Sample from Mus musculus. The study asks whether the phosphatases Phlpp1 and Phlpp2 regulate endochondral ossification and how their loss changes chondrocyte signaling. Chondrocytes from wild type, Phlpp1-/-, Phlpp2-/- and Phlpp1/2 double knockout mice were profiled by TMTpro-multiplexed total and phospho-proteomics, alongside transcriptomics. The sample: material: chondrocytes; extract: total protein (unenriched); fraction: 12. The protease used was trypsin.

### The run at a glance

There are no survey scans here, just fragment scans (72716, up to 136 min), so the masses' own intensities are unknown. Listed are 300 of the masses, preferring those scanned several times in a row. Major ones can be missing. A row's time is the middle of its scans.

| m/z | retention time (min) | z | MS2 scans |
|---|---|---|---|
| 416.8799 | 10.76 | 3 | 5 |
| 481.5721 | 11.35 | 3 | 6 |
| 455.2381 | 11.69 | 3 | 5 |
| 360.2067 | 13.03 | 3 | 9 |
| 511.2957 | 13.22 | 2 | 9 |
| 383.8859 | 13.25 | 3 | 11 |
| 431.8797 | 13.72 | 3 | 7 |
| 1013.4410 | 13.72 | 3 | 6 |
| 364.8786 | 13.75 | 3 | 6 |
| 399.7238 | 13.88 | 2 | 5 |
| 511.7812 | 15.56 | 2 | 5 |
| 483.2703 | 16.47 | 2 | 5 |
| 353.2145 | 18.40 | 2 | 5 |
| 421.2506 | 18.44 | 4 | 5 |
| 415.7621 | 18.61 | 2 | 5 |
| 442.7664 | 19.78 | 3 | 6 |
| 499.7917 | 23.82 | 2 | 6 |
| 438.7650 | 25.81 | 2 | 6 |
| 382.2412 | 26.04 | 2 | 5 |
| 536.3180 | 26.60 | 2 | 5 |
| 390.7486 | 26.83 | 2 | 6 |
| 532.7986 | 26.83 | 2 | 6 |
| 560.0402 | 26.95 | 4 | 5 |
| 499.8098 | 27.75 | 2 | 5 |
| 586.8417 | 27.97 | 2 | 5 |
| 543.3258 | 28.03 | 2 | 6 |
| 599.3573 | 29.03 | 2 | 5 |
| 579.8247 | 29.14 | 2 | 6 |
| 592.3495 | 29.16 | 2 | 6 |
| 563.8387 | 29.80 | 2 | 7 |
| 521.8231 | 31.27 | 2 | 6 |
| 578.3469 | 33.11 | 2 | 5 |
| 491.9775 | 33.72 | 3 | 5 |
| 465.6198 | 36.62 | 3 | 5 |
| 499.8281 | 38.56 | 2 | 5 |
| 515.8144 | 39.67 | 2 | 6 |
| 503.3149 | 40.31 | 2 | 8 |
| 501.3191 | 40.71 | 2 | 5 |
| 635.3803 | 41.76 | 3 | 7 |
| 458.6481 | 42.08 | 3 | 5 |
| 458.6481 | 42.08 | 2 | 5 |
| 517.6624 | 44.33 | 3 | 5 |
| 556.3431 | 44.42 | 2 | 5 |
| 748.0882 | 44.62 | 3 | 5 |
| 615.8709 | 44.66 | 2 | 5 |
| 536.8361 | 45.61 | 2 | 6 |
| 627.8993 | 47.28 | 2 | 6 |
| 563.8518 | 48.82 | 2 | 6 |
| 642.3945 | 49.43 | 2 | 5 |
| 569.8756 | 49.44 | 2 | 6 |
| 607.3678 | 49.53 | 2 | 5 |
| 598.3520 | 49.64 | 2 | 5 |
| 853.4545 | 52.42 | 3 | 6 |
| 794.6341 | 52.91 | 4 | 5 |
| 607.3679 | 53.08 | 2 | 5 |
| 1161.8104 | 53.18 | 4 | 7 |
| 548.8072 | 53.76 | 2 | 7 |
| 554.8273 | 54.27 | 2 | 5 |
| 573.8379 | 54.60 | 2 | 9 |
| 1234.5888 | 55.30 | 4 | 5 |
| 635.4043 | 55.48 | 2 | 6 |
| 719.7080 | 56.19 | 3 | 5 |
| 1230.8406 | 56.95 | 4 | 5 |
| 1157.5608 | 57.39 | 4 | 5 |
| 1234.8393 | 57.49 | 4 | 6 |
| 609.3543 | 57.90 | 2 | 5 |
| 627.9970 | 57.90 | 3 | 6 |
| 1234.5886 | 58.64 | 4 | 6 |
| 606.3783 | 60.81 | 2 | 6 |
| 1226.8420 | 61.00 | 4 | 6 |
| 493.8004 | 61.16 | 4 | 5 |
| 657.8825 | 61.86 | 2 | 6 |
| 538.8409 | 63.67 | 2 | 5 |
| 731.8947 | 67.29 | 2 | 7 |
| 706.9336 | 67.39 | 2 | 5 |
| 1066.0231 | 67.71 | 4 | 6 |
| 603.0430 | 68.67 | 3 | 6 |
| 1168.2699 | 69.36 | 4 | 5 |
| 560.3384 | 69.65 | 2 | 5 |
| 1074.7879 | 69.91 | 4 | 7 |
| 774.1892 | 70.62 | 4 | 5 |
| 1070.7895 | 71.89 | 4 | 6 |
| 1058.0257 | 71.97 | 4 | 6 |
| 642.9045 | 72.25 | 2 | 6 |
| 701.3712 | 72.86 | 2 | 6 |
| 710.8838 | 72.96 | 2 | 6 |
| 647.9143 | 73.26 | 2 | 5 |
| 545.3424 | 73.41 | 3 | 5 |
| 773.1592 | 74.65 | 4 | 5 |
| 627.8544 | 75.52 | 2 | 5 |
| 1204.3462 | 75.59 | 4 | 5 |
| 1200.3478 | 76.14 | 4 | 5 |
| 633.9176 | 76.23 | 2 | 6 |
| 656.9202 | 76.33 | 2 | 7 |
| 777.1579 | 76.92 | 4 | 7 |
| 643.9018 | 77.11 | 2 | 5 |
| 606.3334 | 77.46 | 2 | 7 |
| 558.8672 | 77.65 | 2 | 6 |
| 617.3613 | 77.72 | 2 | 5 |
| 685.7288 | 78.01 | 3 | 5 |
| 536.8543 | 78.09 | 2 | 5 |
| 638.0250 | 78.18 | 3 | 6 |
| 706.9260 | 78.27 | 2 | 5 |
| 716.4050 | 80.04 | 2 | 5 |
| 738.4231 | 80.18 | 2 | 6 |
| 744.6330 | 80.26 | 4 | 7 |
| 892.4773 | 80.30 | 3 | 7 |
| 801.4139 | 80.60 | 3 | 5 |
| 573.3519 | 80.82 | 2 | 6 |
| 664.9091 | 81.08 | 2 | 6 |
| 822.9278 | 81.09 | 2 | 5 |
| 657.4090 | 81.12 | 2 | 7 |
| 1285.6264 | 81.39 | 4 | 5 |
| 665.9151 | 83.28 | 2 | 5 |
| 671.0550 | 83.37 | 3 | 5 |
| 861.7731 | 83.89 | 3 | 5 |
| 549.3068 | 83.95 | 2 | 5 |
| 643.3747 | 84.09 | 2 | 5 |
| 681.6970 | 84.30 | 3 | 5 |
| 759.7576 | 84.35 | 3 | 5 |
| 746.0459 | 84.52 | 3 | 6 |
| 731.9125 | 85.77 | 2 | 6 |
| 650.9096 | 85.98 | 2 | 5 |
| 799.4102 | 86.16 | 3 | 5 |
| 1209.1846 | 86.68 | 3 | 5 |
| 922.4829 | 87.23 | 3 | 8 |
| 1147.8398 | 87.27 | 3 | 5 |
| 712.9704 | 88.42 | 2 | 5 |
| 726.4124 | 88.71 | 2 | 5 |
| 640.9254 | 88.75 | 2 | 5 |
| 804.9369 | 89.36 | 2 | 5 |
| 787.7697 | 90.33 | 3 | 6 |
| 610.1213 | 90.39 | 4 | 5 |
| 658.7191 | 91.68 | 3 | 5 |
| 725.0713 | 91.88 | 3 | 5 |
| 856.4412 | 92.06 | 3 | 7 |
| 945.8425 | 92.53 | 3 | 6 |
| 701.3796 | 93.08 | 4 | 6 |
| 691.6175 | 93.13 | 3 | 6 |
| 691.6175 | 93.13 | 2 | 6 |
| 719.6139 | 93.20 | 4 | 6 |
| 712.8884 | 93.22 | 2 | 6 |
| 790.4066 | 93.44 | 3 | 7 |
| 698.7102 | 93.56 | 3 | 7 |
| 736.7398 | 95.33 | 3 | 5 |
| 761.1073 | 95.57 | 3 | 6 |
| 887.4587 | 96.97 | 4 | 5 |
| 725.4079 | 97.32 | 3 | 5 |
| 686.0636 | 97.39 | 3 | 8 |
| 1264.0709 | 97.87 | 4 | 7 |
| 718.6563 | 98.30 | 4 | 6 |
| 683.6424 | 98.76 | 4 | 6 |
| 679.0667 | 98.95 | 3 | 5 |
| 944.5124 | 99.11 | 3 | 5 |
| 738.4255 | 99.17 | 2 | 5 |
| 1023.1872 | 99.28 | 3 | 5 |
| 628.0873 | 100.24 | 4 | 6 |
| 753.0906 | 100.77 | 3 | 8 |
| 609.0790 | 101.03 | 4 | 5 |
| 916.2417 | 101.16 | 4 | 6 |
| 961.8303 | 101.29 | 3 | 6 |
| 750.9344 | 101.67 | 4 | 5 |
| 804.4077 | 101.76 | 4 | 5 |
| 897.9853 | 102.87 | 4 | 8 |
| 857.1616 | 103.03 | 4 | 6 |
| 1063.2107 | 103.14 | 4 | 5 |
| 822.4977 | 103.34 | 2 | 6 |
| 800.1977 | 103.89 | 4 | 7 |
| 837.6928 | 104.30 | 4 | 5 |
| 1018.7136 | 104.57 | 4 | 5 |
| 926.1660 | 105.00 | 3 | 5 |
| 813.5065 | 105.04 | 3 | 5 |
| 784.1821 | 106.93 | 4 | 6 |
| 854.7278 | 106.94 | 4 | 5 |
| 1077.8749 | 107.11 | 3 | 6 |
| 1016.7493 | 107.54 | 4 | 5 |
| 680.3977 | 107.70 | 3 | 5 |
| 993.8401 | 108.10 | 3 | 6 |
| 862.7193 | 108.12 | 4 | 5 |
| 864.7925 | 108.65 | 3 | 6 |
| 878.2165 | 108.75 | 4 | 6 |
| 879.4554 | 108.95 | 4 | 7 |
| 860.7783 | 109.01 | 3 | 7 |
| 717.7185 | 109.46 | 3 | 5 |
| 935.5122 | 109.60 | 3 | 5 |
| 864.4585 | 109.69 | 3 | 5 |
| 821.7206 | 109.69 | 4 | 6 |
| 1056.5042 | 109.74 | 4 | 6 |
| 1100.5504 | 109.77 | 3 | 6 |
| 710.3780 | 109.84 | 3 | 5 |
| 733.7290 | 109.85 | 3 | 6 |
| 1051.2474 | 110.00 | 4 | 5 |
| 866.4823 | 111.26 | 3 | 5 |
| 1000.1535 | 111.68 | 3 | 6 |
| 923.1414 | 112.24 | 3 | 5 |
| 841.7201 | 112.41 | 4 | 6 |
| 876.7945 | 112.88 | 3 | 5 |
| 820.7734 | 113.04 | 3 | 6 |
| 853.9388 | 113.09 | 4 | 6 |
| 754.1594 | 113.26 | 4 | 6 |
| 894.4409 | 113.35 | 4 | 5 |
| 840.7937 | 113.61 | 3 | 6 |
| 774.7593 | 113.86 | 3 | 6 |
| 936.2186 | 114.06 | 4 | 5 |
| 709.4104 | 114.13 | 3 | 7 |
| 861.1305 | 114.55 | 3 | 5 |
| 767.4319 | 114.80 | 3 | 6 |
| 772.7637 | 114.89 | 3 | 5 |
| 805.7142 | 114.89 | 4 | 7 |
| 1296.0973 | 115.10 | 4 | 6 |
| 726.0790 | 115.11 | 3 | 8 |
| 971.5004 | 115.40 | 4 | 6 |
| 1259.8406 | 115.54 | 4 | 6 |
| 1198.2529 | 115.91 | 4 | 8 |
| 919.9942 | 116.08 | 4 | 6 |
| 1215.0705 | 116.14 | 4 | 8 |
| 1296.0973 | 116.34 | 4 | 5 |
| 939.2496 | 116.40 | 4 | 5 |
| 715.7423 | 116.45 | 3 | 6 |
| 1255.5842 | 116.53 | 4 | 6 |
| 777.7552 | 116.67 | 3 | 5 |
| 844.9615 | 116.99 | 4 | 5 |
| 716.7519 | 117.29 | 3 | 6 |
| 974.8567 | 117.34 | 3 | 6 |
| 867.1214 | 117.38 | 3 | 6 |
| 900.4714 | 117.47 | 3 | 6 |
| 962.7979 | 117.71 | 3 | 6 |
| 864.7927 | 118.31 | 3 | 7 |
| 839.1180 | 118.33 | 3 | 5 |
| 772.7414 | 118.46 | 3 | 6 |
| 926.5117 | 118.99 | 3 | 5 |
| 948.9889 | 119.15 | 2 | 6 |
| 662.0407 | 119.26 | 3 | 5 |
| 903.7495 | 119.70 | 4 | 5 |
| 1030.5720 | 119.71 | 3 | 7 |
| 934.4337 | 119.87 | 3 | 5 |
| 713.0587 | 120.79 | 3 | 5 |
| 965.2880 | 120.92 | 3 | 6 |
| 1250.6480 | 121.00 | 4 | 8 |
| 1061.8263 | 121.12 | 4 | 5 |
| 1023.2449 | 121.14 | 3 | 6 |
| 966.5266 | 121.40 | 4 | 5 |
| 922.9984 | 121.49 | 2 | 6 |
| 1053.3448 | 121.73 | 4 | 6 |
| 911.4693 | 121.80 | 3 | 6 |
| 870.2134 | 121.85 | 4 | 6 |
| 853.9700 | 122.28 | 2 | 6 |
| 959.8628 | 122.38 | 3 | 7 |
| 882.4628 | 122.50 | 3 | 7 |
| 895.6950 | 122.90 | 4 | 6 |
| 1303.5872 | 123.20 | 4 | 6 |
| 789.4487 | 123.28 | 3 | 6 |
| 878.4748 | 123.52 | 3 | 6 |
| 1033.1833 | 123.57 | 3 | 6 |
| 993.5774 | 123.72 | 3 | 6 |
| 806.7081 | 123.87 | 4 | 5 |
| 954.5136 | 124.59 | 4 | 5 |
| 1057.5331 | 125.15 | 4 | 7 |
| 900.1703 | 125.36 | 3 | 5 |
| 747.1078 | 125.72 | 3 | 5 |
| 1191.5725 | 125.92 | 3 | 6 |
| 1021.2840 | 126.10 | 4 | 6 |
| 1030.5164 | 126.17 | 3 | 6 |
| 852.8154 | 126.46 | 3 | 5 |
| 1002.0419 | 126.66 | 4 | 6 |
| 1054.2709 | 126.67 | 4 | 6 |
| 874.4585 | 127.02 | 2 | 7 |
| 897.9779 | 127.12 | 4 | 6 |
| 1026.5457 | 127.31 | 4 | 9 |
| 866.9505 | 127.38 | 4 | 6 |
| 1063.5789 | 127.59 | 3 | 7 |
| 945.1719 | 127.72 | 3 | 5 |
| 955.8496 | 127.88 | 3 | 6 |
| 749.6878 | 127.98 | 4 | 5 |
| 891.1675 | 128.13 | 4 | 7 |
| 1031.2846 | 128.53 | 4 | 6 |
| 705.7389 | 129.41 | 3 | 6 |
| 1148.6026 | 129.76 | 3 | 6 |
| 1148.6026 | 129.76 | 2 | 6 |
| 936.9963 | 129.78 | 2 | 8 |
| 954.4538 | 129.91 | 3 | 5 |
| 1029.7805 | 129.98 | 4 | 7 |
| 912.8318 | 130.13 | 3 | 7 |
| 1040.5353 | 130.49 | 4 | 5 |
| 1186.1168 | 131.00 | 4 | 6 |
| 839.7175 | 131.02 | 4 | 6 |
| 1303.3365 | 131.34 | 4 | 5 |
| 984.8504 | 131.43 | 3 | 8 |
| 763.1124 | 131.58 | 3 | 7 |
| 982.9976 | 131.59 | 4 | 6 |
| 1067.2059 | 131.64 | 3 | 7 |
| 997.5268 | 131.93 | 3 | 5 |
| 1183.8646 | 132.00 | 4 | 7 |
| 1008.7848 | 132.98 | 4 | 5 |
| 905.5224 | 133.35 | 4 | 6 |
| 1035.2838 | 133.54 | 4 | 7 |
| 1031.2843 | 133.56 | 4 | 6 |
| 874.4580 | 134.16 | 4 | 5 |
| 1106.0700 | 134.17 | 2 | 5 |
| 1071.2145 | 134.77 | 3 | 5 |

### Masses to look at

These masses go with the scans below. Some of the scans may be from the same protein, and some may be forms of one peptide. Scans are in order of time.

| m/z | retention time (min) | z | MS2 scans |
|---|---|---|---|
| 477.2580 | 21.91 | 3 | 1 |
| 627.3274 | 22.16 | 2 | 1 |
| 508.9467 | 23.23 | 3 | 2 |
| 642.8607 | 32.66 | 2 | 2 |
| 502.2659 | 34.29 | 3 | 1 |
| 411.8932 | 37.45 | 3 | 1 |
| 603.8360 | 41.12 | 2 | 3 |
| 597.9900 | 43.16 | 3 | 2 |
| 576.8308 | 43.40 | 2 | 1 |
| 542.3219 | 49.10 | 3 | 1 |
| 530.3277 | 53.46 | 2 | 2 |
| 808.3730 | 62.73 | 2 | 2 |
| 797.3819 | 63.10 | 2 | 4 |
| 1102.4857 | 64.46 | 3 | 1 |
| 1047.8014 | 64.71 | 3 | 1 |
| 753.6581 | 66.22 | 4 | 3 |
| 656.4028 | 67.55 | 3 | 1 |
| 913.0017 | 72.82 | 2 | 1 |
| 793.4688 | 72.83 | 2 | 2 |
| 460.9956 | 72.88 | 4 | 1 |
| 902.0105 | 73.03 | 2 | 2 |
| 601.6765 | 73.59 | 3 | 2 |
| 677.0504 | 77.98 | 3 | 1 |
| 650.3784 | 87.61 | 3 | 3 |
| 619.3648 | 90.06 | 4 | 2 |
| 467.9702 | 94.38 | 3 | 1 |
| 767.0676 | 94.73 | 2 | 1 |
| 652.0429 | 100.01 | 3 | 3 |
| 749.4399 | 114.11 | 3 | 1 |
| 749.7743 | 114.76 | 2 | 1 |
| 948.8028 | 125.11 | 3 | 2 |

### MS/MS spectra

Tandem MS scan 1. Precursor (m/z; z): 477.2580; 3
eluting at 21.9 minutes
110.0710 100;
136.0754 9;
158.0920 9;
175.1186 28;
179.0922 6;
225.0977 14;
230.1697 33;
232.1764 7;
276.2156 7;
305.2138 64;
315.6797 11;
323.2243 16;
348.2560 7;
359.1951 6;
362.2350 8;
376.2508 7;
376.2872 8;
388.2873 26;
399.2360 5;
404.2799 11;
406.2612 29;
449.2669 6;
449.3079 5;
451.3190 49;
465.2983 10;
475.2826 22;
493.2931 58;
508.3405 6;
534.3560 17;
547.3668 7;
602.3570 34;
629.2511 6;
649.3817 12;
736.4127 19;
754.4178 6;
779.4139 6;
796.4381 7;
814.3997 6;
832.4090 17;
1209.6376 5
Best hit: [TMTpro]-TSHSDM[Oxidation]K[TMTpro]
Confidence in the match: 99%
What each peak is:
- immonium H, 110.07
- intact tag, 305.21
- b2, 493.29
- y1, 451.32
- a3, 602.36
- b1, 406.26
- b2-H2O, 475.28
- y4-CH4SO, 736.41
- b5, 832.41
- y2-CH4SO, 534.36
- int. SH, 225.10
- y3-CH4SO, 649.38
- b3++, 315.68
- a2, 465.30
- b5-H2O, 814.40
- b4++, 359.20

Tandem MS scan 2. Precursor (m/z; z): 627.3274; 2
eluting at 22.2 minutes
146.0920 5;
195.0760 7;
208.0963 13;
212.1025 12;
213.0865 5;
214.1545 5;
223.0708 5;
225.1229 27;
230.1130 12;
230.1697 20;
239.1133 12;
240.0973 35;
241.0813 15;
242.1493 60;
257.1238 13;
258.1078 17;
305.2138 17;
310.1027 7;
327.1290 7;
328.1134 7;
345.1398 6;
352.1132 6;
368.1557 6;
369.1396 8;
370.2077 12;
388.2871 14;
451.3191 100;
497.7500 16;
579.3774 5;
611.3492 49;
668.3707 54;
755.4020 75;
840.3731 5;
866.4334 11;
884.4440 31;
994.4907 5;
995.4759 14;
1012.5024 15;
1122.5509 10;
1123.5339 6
Best hit: IQQESGC[Carbamidomethyl]K[TMTpro]
Confidence in the match: 99%
What each peak is:
- y1, 451.32
- y4, 755.40
- b2, 242.15
- y3, 668.37
- y2, 611.35
- int. QE-H2O, 240.10
- y5, 884.44
- b2-NH3, 225.12
- intact tag, 305.21
- int. QE, 258.11
- y6-H2O++, 497.75
- y6, 1012.50
- y6-NH3, 995.48
- int. QQ, 257.12
- int. QE-CO, 230.11
- b3, 370.21
- y5-H2O, 866.43
- y7-H2O, 1122.55
- int. QES-H2O, 327.13
- y7-NH3, 1123.53
- int. QES, 345.14
- y6-H2O, 994.49
- a2, 214.15

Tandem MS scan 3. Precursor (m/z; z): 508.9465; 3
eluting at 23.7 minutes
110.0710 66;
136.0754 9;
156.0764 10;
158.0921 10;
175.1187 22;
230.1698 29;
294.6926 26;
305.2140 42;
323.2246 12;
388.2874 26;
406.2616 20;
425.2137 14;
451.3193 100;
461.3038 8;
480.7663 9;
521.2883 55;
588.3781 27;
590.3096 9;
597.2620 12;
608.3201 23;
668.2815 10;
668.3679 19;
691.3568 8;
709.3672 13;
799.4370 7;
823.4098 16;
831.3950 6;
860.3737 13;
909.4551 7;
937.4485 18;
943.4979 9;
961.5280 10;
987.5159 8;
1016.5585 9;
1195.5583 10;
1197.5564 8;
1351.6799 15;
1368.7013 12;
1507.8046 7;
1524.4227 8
Best hit: [TMTpro]-TN[Deamidated]STNNHK[TMTpro]
Confidence in the match: 99%
What each peak is:
- y1, 451.32
- immonium H, 110.07
- b2, 521.29
- intact tag, 305.21
- y2, 588.38
- y2++, 294.69
- b3, 608.32
- b1, 406.26
- b6, 937.45
- b5, 823.41
- b4, 709.37
- b3-H2O, 590.31
- b4-H2O, 691.36
- y6-NH3, 987.52
- y4-NH3, 799.44
- a6, 909.46

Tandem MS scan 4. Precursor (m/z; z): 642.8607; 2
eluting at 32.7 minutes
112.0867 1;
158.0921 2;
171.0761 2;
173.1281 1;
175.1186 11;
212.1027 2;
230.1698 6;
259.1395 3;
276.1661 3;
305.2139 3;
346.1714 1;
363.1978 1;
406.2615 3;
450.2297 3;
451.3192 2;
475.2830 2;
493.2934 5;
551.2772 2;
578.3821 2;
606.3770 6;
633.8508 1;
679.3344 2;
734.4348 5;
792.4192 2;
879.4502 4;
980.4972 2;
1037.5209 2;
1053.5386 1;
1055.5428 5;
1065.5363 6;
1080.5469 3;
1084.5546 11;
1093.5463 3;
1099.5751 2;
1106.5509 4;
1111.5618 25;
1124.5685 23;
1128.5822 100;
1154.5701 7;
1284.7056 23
Best hit: [TMTpro]-TSLQTSSTR
Confidence in the match: 99%
What each peak is:
- precursor, 1284.71
- y1, 175.12
- b3, 606.38
- b4, 734.43
- b2, 493.29
- y8, 879.45
- intact tag, 305.21
- y4, 450.23
- y2-NH3, 259.14
- b1, 406.26
- y2, 276.17
- y5, 551.28
- y6, 679.33
- y1-NH3, 158.09
- b2-H2O, 475.28
- y7, 792.42
- a3, 578.38
- y3, 363.20
- immonium R-NH3, 112.09
- precursor-H2O++, 633.85
- y3-NH3, 346.17

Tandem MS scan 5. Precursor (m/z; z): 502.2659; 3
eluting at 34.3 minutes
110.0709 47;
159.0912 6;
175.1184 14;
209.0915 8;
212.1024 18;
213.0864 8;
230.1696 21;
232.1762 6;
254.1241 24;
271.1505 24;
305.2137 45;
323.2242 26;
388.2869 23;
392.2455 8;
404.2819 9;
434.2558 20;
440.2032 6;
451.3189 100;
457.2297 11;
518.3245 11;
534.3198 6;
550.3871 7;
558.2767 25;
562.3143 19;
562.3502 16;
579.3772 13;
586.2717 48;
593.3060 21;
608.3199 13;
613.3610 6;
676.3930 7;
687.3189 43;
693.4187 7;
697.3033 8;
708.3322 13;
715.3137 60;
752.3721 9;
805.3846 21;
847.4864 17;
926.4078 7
Best hit: NRWEEPNQK[TMTpro]
Confidence in the match: 99%
What each peak is:
- y1, 451.32
- b5, 715.31
- b4, 586.27
- intact tag, 305.21
- a5, 687.32
- a4, 558.28
- b2-NH3, 254.12
- b2, 271.15
- int. PN, 212.10
- y2-NH3, 562.35
- y2, 579.38
- b3, 457.23
- b5-H2O, 697.30
- y3, 693.42
- b7, 926.41
- y3-NH3, 676.39
- immonium W, 159.09
- b3-NH3, 440.20

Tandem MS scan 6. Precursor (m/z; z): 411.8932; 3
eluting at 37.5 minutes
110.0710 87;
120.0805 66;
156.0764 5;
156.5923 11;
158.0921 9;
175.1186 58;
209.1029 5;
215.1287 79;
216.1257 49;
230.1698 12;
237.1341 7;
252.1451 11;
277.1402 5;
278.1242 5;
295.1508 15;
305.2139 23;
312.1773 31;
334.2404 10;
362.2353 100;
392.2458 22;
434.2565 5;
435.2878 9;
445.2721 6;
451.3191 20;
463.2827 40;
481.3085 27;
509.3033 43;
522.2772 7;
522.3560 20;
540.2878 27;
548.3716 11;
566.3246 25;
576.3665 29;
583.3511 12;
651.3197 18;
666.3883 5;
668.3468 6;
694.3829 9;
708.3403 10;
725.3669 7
Best hit: [TMTpro]-GFGQEVHR
Confidence in the match: 99%
What each peak is:
- b1, 362.24
- immonium H, 110.07
- immonium F, 120.08
- y1, 175.12
- b2, 509.30
- y2, 312.18
- y4, 540.29
- a2, 481.31
- b3, 566.32
- intact tag, 305.21
- y5-NH3, 651.32
- y2-NH3, 295.15
- y2++, 156.59
- a1, 334.24
- y6-NH3, 708.34
- b4, 694.38
- y1-NH3, 158.09
- y6, 725.37
- y4-H2O, 522.28
- int. VH, 237.13
- y5, 668.35
- a4, 666.39

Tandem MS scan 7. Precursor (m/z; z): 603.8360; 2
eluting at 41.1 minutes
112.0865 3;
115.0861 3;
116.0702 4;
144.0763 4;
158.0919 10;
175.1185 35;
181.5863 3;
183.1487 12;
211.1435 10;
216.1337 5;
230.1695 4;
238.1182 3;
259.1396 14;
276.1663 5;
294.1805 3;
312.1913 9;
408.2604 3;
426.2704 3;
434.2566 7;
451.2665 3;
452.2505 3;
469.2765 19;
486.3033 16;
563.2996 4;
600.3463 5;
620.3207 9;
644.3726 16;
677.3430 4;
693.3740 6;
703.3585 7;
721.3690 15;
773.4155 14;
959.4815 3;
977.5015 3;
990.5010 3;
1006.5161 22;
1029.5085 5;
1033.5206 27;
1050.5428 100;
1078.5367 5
Best hit: [TMTpro]-EEGTPLTR
Confidence in the match: 99%
What each peak is:
- y1, 175.12
- y4-NH3, 469.28
- y4, 486.30
- y6, 644.37
- b4, 721.37
- y7, 773.42
- y2-NH3, 259.14
- int. PL-CO, 183.15
- int. PL, 211.14
- y1-NH3, 158.09
- b3, 620.32
- int. TPL, 312.19
- b4-H2O, 703.36
- b1, 434.26
- a4, 693.37
- y2, 276.17
- b2, 563.30
- immonium R-NH3, 112.09
- y5++, 294.18

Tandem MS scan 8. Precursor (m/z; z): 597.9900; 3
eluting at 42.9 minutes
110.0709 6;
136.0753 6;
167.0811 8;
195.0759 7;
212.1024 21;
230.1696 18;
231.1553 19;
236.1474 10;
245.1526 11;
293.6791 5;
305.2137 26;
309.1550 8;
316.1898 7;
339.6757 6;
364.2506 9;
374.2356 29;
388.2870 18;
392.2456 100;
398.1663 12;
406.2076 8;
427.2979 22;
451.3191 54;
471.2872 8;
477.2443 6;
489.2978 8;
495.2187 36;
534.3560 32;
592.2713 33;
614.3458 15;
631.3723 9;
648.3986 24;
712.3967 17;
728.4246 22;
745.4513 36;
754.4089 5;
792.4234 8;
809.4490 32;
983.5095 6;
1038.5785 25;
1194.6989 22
Best hit: [TMTpro]-SPPPNADPNM[Oxidation]K[TMTpro]
Confidence in the match: 99%
What each peak is:
- b1, 392.25
- y1, 451.32
- y4-CH4SO, 745.45
- int. PPNAD, 495.22
- int. PPPNAD, 592.27
- y4, 809.45
- y2-CH4SO, 534.36
- intact tag, 305.21
- y3-CH4SO, 648.40
- y3, 712.40
- int. PNAD, 398.17
- a1, 364.25
- int. PPN, 309.16
- b2, 489.30
- b2-H2O, 471.29
- y4-NH3, 792.42
- int. PPPN, 406.21
- int. PPPNA, 477.24
- b7, 983.51

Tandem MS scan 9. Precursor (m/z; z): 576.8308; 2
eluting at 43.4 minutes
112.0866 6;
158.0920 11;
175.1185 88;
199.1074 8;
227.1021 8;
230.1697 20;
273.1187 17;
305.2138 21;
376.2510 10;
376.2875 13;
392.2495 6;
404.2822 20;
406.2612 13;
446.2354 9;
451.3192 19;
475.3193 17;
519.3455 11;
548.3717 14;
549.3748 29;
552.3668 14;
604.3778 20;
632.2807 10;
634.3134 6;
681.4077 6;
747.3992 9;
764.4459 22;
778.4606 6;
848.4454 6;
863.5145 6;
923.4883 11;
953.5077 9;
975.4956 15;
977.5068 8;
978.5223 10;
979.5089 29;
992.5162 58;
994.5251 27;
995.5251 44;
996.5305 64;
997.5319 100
Best hit: [TMTpro]-TLSTGVDR
Confidence in the match: 99%
What each peak is:
- y1, 175.12
- b5, 764.45
- intact tag, 305.21
- y2-NH3, 273.12
- b1, 406.26
- b2, 519.35
- y1-NH3, 158.09
- y7, 747.40
- y4, 446.24
- y6, 634.31
- immonium R-NH3, 112.09
- b6, 863.51

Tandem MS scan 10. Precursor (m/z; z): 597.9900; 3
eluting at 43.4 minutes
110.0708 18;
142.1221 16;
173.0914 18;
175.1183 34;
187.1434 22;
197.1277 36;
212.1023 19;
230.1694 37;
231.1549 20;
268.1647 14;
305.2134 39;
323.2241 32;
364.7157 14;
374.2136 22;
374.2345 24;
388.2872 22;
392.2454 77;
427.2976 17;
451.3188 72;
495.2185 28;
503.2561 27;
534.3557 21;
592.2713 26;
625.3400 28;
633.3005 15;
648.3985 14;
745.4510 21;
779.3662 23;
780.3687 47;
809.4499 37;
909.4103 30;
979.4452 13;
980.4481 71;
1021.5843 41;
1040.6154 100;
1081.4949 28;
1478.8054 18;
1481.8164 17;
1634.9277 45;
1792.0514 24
Same precursor as scan 8. Recurring here: scan 8's b1, y1 and y4.
Best hit: [TMTpro]-SPPPNADPNM[Oxidation]K[TMTpro]
Confidence in the match: 90%
What each peak is:
- b1, 392.25
- y1, 451.32
- intact tag, 305.21
- y4, 809.45
- y2-CH4SO, 534.36
- y4-CH4SO, 745.45
- y3-CH4SO, 648.40

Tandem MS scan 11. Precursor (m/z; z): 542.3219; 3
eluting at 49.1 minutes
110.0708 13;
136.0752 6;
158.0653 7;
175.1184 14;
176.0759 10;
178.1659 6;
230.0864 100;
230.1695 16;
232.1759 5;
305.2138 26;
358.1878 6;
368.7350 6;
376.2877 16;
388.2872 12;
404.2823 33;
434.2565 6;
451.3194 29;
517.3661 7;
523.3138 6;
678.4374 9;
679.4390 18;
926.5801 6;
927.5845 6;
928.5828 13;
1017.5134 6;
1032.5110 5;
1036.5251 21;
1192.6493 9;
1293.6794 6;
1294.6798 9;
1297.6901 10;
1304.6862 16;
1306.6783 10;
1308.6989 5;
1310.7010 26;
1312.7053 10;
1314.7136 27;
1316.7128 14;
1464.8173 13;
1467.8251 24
Best hit: [TMTpro]-VLNEEERK[TMTpro]
Confidence in the match: 95%
What each peak is:
- b1, 404.28
- y1, 451.32
- intact tag, 305.21
- a1, 376.29
- b2, 517.37
- y3++, 368.74

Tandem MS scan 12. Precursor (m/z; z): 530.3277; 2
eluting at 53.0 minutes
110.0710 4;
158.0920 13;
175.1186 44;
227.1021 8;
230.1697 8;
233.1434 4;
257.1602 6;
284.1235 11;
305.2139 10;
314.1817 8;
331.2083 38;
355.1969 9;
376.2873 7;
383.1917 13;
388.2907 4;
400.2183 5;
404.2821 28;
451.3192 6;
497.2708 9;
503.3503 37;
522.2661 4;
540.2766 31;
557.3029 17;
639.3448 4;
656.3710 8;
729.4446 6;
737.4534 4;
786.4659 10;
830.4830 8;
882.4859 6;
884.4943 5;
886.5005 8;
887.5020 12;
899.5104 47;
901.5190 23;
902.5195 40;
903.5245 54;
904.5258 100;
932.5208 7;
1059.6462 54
Best hit: [TMTpro]-VVPEGVR
Confidence in the match: 99%
What each peak is:
- precursor, 1059.65
- y1, 175.12
- y3, 331.21
- b2, 503.35
- y5-NH3, 540.28
- b1, 404.28
- y5, 557.30
- y1-NH3, 158.09
- int. VPEG, 383.19
- int. PEG, 284.12
- b5, 786.47
- intact tag, 305.21
- y6, 656.37
- y3-NH3, 314.18
- a1, 376.29
- b4, 729.44
- y2-NH3, 257.16
- y6-NH3, 639.34

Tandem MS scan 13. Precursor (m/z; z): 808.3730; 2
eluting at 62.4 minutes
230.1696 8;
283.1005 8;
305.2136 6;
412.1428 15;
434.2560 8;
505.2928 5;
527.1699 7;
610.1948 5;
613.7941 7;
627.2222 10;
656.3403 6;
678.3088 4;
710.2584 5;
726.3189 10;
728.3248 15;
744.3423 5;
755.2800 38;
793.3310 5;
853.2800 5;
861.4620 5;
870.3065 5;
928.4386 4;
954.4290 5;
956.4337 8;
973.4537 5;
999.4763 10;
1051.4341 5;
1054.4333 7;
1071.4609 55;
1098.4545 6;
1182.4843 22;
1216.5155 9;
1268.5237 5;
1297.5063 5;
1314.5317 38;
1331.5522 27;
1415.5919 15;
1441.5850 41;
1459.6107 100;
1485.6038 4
Best hit: [TMTpro]-EALQDVEDENQ with a sodium ion in place of a proton (+21.982 Da) (unlocalised)
Confidence in the match: 90%
What each peak is:
- y6, 755.28
- y10, 1182.48
- y3, 412.14
- b1, 434.26
- y4, 527.17
- intact tag, 305.21
- y7, 870.31
- b5, 861.46
- b2, 505.29
- y7-NH3, 853.28

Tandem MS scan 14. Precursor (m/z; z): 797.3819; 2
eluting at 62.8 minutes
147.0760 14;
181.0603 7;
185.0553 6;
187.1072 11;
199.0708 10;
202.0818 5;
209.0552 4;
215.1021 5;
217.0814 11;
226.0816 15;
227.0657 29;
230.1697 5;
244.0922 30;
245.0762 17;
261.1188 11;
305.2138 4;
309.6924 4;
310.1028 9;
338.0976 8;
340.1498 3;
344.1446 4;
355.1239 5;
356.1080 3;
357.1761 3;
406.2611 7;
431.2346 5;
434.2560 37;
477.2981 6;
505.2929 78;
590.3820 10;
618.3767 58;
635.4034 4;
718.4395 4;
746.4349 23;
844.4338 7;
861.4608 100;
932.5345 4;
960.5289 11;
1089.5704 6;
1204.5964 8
Relative to scan 13, this peptide measures about 21.98 Da lighter. Shared peaks include scan 13's b1, b2 and b5.
Best hit: [TMTpro]-EALQDVEDENQ
Confidence in the match: 99%
What each peak is:
- b5, 861.46
- b2, 505.29
- b3, 618.38
- b1, 434.26
- y2-NH3, 244.09
- int. ED-H2O, 227.07
- b4, 746.43
- int. ED, 245.08
- y1, 147.08
- b6, 960.53
- int. DV-CO, 187.11
- y2, 261.12
- int. ED-CO, 217.08
- a3, 590.38
- b8, 1204.60
- b5-NH3, 844.43
- a1, 406.26
- a2, 477.30
- b7, 1089.57
- int. DV, 215.10
- a4, 718.44
- int. DVE, 344.14
- a6, 932.53
- intact tag, 305.21
- int. LQD, 357.18

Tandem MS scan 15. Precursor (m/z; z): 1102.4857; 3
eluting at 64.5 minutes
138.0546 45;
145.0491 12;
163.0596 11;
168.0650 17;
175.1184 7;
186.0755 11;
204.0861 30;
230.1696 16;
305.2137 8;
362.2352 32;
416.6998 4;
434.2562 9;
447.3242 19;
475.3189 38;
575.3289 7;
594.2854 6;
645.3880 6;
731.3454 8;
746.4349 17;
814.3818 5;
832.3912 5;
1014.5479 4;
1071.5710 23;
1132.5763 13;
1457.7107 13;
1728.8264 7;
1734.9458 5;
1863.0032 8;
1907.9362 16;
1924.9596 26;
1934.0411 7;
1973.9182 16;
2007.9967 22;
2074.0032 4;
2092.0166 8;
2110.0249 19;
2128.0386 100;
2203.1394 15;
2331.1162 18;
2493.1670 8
Best hit: [TMTpro]-EC[Carbamidomethyl]HTIQN[Glycan:HexNAc2Hex6]YTLWR via the M+2 peak
Confidence in the match: 90%
What each peak is:
- Y1, 2128.04
- HexNAc fragment, 138.05
- HexNAc, 204.09
- Y0, 1924.96
- Y2, 2331.12
- HexNAc-2H2O, 168.07
- HexNAc-H2O, 186.08
- b1, 434.26
- b3, 731.35
- intact tag, 305.21
- Y3, 2493.17
- y1, 175.12
- y4, 575.33
- b2, 594.29
- b4-H2O, 814.38
- b4, 832.39
- b4++, 416.70

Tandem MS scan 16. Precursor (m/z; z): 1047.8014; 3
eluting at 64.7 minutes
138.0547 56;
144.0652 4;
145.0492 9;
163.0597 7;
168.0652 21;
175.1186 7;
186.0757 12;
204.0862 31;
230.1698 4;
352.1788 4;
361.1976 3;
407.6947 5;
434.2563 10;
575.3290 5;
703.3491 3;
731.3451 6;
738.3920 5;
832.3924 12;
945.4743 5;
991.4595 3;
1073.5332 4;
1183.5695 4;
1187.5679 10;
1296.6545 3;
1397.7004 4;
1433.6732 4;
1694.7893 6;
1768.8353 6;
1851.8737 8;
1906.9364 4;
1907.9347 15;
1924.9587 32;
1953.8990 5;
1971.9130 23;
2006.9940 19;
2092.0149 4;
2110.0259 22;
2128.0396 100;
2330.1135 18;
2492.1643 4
Best hit: [TMTpro]-EC[Carbamidomethyl]HTIQN[Glycan:HexNAc2Hex5]YTLWR
Confidence in the match: 90%
What each peak is:
- Y1, 2128.04
- HexNAc fragment, 138.05
- Y0, 1924.96
- HexNAc, 204.09
- HexNAc-2H2O, 168.07
- HexNAc-H2O, 186.08
- b4, 832.39
- b1, 434.26
- b7, 1187.57
- y1, 175.12
- b3, 731.35
- y5, 738.39
- b4-H2O++, 407.69
- b5, 945.47
- y4, 575.33
- HexNAc fragment, 144.07
- b9-H2O, 1433.67
- b6, 1073.53
- a3, 703.35
- y2, 361.20

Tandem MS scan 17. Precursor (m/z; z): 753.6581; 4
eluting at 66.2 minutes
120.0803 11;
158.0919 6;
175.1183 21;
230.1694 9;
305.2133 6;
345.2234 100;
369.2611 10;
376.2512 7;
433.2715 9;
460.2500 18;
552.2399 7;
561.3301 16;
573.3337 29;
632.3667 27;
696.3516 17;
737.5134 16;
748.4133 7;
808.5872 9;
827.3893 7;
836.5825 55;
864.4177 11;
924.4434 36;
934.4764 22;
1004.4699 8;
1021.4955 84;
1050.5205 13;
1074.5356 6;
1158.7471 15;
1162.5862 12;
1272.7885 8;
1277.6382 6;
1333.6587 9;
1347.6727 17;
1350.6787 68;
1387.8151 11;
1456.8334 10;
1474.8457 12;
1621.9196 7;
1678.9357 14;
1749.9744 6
Best hit: [TMTpro]-K[TMTpro]VPPQNDSFGAQLPPMHQQQR
Confidence in the match: 99%
What each peak is:
- y8, 1021.50
- b2, 836.58
- y7, 924.44
- y1, 175.12
- y5, 696.35
- b1, 737.51
- b5, 1158.75
- b10, 1678.94
- b8, 1474.85
- b7, 1387.82
- immonium F, 120.08
- b8-H2O, 1456.83
- b1++, 369.26
- a2, 808.59
- b6, 1272.79
- y8-NH3, 1004.47
- int. PPQND, 552.24
- y6, 827.39
- b9, 1621.92
- b11, 1749.97
- intact tag, 305.21
- y1-NH3, 158.09

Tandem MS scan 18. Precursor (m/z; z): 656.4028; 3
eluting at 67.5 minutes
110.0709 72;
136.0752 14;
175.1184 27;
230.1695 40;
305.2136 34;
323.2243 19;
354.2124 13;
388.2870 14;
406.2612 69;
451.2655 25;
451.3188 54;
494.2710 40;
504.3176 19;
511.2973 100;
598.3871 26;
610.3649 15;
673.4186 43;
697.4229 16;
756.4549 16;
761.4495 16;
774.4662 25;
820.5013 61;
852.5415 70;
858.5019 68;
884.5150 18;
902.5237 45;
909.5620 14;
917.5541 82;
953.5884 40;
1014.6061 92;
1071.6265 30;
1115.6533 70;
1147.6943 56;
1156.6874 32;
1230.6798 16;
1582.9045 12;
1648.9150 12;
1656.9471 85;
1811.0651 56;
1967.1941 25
Best hit: [TMTpro]-K[TMTpro]DTPPPLVPPAAR
Confidence in the match: 99%
What each peak is:
- y5, 511.30
- y10, 1014.61
- y9, 917.55
- y11, 1115.65
- b2, 852.54
- y8, 820.50
- b5, 1147.69
- y5-NH3, 494.27
- b3, 953.59
- intact tag, 305.21
- y1, 175.12
- precursor, 1967.19
- int. PPPLV, 504.32
- y12, 1230.68
- y6, 610.36

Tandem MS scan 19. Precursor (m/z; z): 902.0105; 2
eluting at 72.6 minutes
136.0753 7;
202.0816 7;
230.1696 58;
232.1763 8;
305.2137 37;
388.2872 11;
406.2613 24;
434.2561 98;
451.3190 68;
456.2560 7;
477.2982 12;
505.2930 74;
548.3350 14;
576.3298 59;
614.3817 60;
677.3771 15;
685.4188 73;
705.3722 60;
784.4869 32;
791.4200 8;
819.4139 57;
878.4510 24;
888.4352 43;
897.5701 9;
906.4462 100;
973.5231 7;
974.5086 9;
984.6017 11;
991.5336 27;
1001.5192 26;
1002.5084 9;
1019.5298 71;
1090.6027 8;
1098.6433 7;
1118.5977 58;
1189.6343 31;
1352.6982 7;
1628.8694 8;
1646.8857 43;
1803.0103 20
Best hit: [TMTpro]-EAAENSLVAYK[TMTpro]
Confidence in the match: 99%
What each peak is:
- b6, 906.45
- b1, 434.26
- b2, 505.29
- y3, 685.42
- b7, 1019.53
- y1, 451.32
- y2, 614.38
- b4, 705.37
- b3, 576.33
- b8, 1118.60
- b5, 819.41
- b6-H2O, 888.44
- intact tag, 305.21
- y4, 784.49
- b9, 1189.63
- a7, 991.53
- b7-H2O, 1001.52
- a6, 878.45
- a1, 406.26
- precursor, 1803.01
- a4, 677.38
- a3, 548.34
- a2, 477.30
- y6, 984.60
- b7-NH3, 1002.51
- y5, 897.57
- a8, 1090.60
- a5, 791.42
- immonium Y, 136.08
- y7, 1098.64
- int. NS, 202.08
- b10, 1352.70

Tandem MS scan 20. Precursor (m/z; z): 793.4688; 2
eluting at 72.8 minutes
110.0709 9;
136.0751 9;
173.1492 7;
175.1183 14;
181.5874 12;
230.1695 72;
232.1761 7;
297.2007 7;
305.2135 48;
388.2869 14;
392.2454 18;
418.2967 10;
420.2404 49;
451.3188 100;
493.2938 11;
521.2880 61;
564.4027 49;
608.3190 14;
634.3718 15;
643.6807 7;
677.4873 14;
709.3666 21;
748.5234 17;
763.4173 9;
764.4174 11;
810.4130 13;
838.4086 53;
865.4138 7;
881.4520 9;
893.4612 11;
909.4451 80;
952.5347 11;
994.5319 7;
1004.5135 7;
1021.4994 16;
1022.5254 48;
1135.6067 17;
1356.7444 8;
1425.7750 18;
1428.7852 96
Best hit: [TMTpro]-DTSTEALLK[TMTpro]
Confidence in the match: 99%
What each peak is:
- y1, 451.32
- b6, 909.45
- b2, 521.29
- b5, 838.41
- b1, 420.24
- y2, 564.40
- intact tag, 305.21
- b7, 1022.53
- b4, 709.37
- a1, 392.25
- y4, 748.52
- b8, 1135.61
- b3, 608.32
- y3, 677.49
- a5, 810.41
- a2, 493.29
- a6, 881.45
- b7-H2O, 1004.51
- a7, 994.53

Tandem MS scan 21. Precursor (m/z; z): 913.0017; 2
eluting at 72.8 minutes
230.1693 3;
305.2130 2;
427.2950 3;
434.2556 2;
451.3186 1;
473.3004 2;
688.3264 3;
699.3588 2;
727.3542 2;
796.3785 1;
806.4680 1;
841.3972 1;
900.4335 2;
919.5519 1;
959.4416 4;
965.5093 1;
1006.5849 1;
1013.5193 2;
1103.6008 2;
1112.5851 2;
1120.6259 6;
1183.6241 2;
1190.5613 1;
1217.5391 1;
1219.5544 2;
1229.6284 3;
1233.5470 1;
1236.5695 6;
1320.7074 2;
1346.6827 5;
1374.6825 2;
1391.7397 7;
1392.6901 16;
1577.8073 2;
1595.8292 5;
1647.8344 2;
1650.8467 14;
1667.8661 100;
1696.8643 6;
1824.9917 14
Best hit: unassigned

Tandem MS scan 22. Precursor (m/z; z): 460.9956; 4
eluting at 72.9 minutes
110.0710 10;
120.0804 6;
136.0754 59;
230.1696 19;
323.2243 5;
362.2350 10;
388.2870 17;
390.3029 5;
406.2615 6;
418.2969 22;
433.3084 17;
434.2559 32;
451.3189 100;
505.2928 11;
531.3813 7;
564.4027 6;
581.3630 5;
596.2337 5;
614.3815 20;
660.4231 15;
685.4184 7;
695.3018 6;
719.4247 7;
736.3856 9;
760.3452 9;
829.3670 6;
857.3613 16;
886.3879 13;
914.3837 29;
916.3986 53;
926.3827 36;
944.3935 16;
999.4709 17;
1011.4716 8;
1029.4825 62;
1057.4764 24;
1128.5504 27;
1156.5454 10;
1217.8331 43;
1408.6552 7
Against scan 19, the neutral mass is about 37.95 Da heavier. Shared peaks include that scan's b1, b2, y1, y2 and y3. Moved by the same mass: scan 19's b5 to 857.36, b6 to 944.39, b7 to 1057.48, b8 to 1156.55.
Best hit: [TMTpro]-EAAENSLVAYK[TMTpro] and a calcium ion in place of two protons (+37.947 Da), position not fixed by the fragments
Confidence in the match: 90%
What each peak is:
- y1, 451.32
- a7, 1029.48
- immonium Y, 136.08
- a6, 916.40
- b6-H2O, 926.38
- b1, 434.26
- a8, 1128.55
- b7, 1057.48
- y2, 614.38
- y1-H2O, 433.31
- b6, 944.39
- b5, 857.36
- b2, 505.29
- b8, 1156.55
- y3, 685.42
- a5, 829.37
- a1, 406.26

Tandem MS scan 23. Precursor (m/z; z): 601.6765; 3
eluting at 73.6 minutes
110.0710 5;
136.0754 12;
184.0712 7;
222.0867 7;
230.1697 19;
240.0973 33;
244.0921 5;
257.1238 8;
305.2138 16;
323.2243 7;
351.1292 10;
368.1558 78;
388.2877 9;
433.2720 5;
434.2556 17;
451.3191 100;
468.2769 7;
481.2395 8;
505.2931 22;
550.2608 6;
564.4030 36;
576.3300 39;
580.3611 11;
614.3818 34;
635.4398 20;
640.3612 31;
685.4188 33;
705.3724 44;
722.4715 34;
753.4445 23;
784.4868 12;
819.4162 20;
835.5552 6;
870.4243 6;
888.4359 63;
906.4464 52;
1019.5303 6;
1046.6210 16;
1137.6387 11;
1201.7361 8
Same neutral mass as scan 19, at another charge. The peaks in common include that scan's b4, b5, b6, b7, y1, y2, y3 and y4.
Best hit: [TMTpro]-EAAENSLVAYK[TMTpro]
Confidence in the match: 99%
What each peak is:
- y1, 451.32
- b6-H2O, 888.44
- b6, 906.45
- b4, 705.37
- b3, 576.33
- y2, 614.38
- y3, 685.42
- b2, 505.29
- b5, 819.42
- b1, 434.26
- intact tag, 305.21
- y4, 784.49
- immonium Y, 136.08
- b7, 1019.53
- int. EN, 244.09

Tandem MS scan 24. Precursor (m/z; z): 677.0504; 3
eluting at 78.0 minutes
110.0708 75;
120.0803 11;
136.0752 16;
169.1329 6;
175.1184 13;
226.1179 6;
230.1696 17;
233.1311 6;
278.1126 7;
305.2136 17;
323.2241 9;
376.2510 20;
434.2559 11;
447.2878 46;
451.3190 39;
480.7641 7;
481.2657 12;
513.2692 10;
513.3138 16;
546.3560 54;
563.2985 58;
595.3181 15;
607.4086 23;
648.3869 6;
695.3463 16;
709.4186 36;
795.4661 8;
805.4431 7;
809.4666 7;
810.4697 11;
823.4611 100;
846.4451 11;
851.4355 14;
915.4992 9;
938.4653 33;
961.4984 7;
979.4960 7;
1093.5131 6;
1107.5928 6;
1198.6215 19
Best hit: [TMTpro]-AAVYNHFISDGVK[TMTpro]
Confidence in the match: 99%
What each peak is:
- b5, 823.46
- immonium H, 110.07
- b3, 546.36
- b2, 447.29
- y1, 451.32
- b4, 709.42
- y3, 607.41
- b1, 376.25
- intact tag, 305.21
- immonium Y, 136.08
- immonium F, 120.08
- a5, 795.47
- y5, 809.47
- int. YN, 278.11
- b6++, 480.76
- b7, 1107.59

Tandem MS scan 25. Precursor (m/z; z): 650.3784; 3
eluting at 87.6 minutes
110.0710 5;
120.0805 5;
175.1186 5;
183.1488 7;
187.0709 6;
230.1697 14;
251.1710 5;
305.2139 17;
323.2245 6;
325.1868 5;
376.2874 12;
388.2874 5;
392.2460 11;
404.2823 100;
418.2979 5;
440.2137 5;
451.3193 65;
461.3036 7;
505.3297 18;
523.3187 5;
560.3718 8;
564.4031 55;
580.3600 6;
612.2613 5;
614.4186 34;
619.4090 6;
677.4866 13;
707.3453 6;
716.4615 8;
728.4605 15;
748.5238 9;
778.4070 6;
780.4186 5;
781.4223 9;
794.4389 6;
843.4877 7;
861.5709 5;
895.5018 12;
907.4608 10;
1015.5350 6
Best hit: [TMTpro]-VPINDGN[Deamidated]GEAILK[TMTpro]
Confidence in the match: 98%
What each peak is:
- b1, 404.28
- y1, 451.32
- y2, 564.40
- b3, 614.42
- intact tag, 305.21
- b4, 728.46
- y3, 677.49
- a1, 376.29
- y4, 748.52
- b5, 843.49
- int. GE, 187.07
- b7, 1015.54
- int. PIN, 325.19
- int. PIND, 440.21
- int. PINDGN[Deamidated], 612.26

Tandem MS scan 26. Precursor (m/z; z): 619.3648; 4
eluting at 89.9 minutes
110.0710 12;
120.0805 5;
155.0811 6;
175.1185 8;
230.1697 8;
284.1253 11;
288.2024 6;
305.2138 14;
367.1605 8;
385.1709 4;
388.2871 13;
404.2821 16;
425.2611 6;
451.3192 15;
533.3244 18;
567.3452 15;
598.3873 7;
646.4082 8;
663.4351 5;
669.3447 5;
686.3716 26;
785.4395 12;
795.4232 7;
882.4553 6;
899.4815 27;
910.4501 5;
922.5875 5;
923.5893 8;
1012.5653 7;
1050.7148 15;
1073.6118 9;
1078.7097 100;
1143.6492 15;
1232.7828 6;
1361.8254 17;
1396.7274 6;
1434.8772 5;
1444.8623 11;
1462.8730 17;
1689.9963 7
Best hit: [TMTpro]-VELK[TMTpro]PGETLNVNFHLR
Confidence in the match: 99%
What each peak is:
- b4, 1078.71
- y7, 899.48
- y5, 686.37
- b2, 533.32
- b7, 1361.83
- b8, 1462.87
- b1, 404.28
- a4, 1050.71
- intact tag, 305.21
- immonium H, 110.07
- y6, 785.44
- int. PGE, 284.13
- b8-H2O, 1444.86
- y1, 175.12
- b3, 646.41
- b10, 1690.00
- y8, 1012.57
- b6, 1232.78
- y2, 288.20
- y12, 1396.73
- y3, 425.26
- int. PG, 155.08
- y7-NH3, 882.46
- immonium F, 120.08
- a8, 1434.88
- y5-NH3, 669.34
- int. PGET, 385.17

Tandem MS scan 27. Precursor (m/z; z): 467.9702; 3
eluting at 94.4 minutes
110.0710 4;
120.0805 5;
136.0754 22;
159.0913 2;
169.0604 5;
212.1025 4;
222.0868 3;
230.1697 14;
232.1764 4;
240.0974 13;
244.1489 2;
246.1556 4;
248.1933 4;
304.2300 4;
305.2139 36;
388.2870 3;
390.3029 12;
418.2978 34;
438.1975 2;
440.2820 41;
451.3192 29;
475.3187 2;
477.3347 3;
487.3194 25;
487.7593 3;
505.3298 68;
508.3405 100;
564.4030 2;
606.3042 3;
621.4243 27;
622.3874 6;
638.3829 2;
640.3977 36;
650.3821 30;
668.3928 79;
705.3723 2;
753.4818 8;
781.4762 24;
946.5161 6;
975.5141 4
Best hit: [TMTpro]-ISYIIGK[TMTpro]
Confidence in the match: 98%
What each peak is:
- y2, 508.34
- b3, 668.39
- b2, 505.33
- intact tag, 305.21
- a3, 640.40
- b1, 418.30
- b3-H2O, 650.38
- y1, 451.32
- y3, 621.42
- b2-H2O, 487.32
- b4, 781.48
- immonium Y, 136.08
- a1, 390.30
- a4, 753.48
- a2, 477.33

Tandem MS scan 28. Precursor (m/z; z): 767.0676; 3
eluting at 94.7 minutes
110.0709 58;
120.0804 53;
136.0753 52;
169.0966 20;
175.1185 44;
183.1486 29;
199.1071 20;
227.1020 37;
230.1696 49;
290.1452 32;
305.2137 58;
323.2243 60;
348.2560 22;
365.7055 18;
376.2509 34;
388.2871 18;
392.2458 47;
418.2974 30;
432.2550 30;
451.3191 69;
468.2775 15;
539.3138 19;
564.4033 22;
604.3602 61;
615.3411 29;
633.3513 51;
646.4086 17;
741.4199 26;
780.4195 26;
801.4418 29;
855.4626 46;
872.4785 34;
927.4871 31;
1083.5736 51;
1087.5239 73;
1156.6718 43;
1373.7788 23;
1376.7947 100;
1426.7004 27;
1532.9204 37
Best hit: [TMTpro]-SPGSPAAPELPIETELDDR via the M+1 peak
Confidence in the match: 90%
What each peak is:
- y9, 1087.52
- intact tag, 305.21
- b4, 633.35
- b1, 392.25
- y1, 175.12
- b7, 872.48
- y2, 290.15
- b6, 801.44
- b4-H2O, 615.34
- y12, 1426.70

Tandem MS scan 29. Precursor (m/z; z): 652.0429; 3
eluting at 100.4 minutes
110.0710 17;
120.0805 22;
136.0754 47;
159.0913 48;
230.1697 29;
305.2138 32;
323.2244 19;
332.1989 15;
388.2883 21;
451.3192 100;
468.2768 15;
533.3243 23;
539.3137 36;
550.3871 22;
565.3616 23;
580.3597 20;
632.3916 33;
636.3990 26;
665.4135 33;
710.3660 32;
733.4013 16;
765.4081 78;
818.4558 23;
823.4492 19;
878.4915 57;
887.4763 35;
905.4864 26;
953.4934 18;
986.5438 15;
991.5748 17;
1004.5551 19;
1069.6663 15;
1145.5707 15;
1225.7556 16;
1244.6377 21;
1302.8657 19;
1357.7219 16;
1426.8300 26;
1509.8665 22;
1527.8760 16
Best hit: [TMTpro]-EVVADSVWVDVK[TMTpro]
Confidence in the match: 99%
What each peak is:
- y1, 451.32
- immonium W, 159.09
- b6-H2O, 887.48
- b3, 632.39
- y3, 665.41
- intact tag, 305.21
- b6, 905.49
- b2, 533.32
- b5, 818.46
- y2, 550.39
- b7, 1004.56
- b7-H2O, 986.54

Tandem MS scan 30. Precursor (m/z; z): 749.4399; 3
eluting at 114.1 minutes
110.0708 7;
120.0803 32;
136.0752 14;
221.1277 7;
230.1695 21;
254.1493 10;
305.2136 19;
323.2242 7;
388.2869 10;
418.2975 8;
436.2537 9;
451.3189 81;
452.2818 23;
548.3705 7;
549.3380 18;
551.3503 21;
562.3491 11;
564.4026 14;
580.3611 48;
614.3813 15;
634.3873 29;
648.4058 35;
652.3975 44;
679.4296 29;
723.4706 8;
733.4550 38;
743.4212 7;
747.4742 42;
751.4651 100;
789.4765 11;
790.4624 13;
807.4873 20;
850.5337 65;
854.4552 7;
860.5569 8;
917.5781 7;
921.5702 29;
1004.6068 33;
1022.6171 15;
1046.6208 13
Best hit: [TMTpro]-FVTVVATFGNVQVEK[TMTpro]
Confidence in the match: 99%
What each peak is:
- b4, 751.47
- y1, 451.32
- b5, 850.53
- y2, 580.36
- b3, 652.40
- b4-H2O, 733.46
- b7-H2O, 1004.61
- immonium F, 120.08
- y3, 679.43
- b6, 921.57
- b3-H2O, 634.39
- b1, 452.28
- b2, 551.35
- y4, 807.49
- intact tag, 305.21
- b7, 1022.62
- y4-NH3, 790.46
- y2-H2O, 562.35
- y4-H2O, 789.48
- a4, 723.47

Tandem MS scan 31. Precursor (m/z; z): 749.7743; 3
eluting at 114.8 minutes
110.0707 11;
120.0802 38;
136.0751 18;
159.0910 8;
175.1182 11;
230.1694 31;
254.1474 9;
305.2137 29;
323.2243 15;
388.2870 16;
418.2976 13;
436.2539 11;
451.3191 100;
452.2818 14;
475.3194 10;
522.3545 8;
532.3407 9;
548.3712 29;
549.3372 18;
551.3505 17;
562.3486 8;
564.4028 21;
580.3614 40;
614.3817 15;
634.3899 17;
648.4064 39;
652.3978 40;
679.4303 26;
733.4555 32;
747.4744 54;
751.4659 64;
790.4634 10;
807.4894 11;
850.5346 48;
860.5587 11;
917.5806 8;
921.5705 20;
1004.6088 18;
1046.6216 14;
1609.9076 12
Best hit: [TMTpro]-FVTVVATFGNVQVEK[TMTpro] via the M+1 peak
Confidence in the match: 99%
What each peak is:
- y1, 451.32
- b4, 751.47
- b5, 850.53
- y2, 580.36
- b3, 652.40
- immonium F, 120.08
- b4-H2O, 733.46
- intact tag, 305.21
- y3, 679.43
- b6, 921.57
- b7-H2O, 1004.61
- b3-H2O, 634.39
- b2, 551.35
- b1, 452.28
- y4, 807.49
- y4-NH3, 790.46
- y2-H2O, 562.35

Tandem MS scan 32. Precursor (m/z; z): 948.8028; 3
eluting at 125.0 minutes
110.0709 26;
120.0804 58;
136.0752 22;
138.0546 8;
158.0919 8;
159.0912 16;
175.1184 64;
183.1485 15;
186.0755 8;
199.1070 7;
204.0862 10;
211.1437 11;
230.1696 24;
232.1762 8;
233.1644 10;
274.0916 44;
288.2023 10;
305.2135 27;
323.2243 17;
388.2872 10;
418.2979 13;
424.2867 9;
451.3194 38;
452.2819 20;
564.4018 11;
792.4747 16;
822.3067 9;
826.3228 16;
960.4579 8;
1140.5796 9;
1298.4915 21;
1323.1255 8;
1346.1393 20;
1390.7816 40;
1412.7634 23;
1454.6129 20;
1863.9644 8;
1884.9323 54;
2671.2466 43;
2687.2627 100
Best hit: [TMTpro]-FYTEDGNWDLVGNNTPIFFIR and a sodium ion in place of a proton (+21.982 Da), position not fixed by the fragments
Confidence in the match: 40%
What each peak is:
- y1, 175.12
- immonium F, 120.08
- y16, 1884.93
- y12, 1390.78
- intact tag, 305.21
- immonium Y, 136.08
- b1, 452.28
- b9, 1454.61
- y6, 792.47
- immonium W, 159.09
- y2, 288.20
- a1, 424.29
- y1-NH3, 158.09
- b5, 960.46

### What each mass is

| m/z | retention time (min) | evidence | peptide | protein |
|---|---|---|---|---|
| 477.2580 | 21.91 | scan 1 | [TMTpro]-TSHSDM[Oxidation]K[TMTpro] | Gatad2a |
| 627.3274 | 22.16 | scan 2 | IQQESGC[Carbamidomethyl]K[TMTpro] | Fubp1 |
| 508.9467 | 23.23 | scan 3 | [TMTpro]-TN[Deamidated]STNNHK[TMTpro] | Nptn |
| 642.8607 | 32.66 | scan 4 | [TMTpro]-TSLQTSSTR | Gatad2a |
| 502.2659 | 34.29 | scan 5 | NRWEEPNQK[TMTpro] | C3 of Bos taurus, a contaminant |
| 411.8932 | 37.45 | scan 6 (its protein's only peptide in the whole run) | [TMTpro]-GFGQEVHR | Scaf8 (rests on one peptide) |
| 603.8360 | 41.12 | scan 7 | [TMTpro]-EEGTPLTR | Noc2l |
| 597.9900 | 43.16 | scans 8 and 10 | [TMTpro]-SPPPNADPNM[Oxidation]K[TMTpro] | Fubp1 |
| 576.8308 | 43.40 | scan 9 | [TMTpro]-TLSTGVDR | C3 of Bos taurus, a contaminant |
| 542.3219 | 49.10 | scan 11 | [TMTpro]-VLNEEERK[TMTpro] | Cat |
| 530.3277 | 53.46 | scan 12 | [TMTpro]-VVPEGVR | C3 of Bos taurus, a contaminant |
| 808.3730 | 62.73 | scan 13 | [TMTpro]-EALQDVEDENQ with a sodium ion in place of a proton (+21.982 Da) (unlocalised) | Ywhae |
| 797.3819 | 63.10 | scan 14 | [TMTpro]-EALQDVEDENQ | Ywhae |
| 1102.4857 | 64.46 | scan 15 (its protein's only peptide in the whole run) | [TMTpro]-EC[Carbamidomethyl]HTIQN[Glycan:HexNAc2Hex6]YTLWR via the M+2 peak | Ctsz (rests on one peptide) |
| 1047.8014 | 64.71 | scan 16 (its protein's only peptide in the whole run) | [TMTpro]-EC[Carbamidomethyl]HTIQN[Glycan:HexNAc2Hex5]YTLWR | Ctsz (rests on one peptide) |
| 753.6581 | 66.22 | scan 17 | [TMTpro]-K[TMTpro]VPPQNDSFGAQLPPMHQQQR | a variant or close relative of Fubp1 |
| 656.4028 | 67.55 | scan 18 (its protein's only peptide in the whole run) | [TMTpro]-K[TMTpro]DTPPPLVPPAAR | Wdr77 (rests on one peptide) |
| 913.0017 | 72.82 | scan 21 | unassigned | - |
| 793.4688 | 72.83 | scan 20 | [TMTpro]-DTSTEALLK[TMTpro] | Gatad2a |
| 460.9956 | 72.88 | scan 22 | [TMTpro]-EAAENSLVAYK[TMTpro] with a calcium ion in place of two protons (+37.947 Da) (unlocalised) | Ywhae |
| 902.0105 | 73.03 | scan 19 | [TMTpro]-EAAENSLVAYK[TMTpro] | Ywhae |
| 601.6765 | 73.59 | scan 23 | [TMTpro]-EAAENSLVAYK[TMTpro] | Ywhae |
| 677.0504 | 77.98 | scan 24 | [TMTpro]-AAVYNHFISDGVK[TMTpro] | C3 of Bos taurus, a contaminant |
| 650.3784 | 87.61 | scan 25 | [TMTpro]-VPINDGN[Deamidated]GEAILK[TMTpro] | C3 of Bos taurus, a contaminant |
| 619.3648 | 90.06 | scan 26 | [TMTpro]-VELK[TMTpro]PGETLNVNFHLR | C3 of Bos taurus, a contaminant |
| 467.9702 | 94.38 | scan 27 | [TMTpro]-ISYIIGK[TMTpro] | C3 of Bos taurus, a contaminant |
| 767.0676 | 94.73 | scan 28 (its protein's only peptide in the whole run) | [TMTpro]-SPGSPAAPELPIETELDDR via the M+1 peak | Pard3 (rests on one peptide) |
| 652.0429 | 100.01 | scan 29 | [TMTpro]-EVVADSVWVDVK[TMTpro] | C3 of Bos taurus, a contaminant |
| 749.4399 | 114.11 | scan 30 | [TMTpro]-FVTVVATFGNVQVEK[TMTpro] | C3 of Bos taurus, a contaminant |
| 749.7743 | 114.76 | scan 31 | [TMTpro]-FVTVVATFGNVQVEK[TMTpro] via the M+1 peak | C3 of Bos taurus, a contaminant |
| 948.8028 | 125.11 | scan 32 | [TMTpro]-FYTEDGNWDLVGNNTPIFFIR plus a sodium ion in place of a proton (+21.982 Da), site not determined (only a guess) | Cat, if the peptide is right |

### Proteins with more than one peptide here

- Scans 1, 4 and 20: 3 peptides of Transcriptional repressor p66 alpha (Gatad2a, Q8CHY6). These scans cover residues 83-89, 123-131 and 201-209 of its 629 residues.
- Scans 2, 8, 10 and 17: 3 peptides of Far upstream element-binding protein 1 (Fubp1, Q91WJ8) or of its close relatives.
- Scans 5, 9, 12, 24, 25, 26, 27, 29, 30 and 31: 9 peptides of Complement C3 (C3, Q2UVX4, Bos taurus), a common contaminant. These scans cover residues 104-118, 290-302, 461-476, 543-554, 913-925, 930-936, 1217-1225, 1419-1426 and 1616-1622 of its 1661 residues.
- Scans 13, 14, 19, 22 and 23: 2 peptides of 14-3-3 protein epsilon (Ywhae, P62259). These scans cover residues 143-153 and 245-255 of its 255 residues.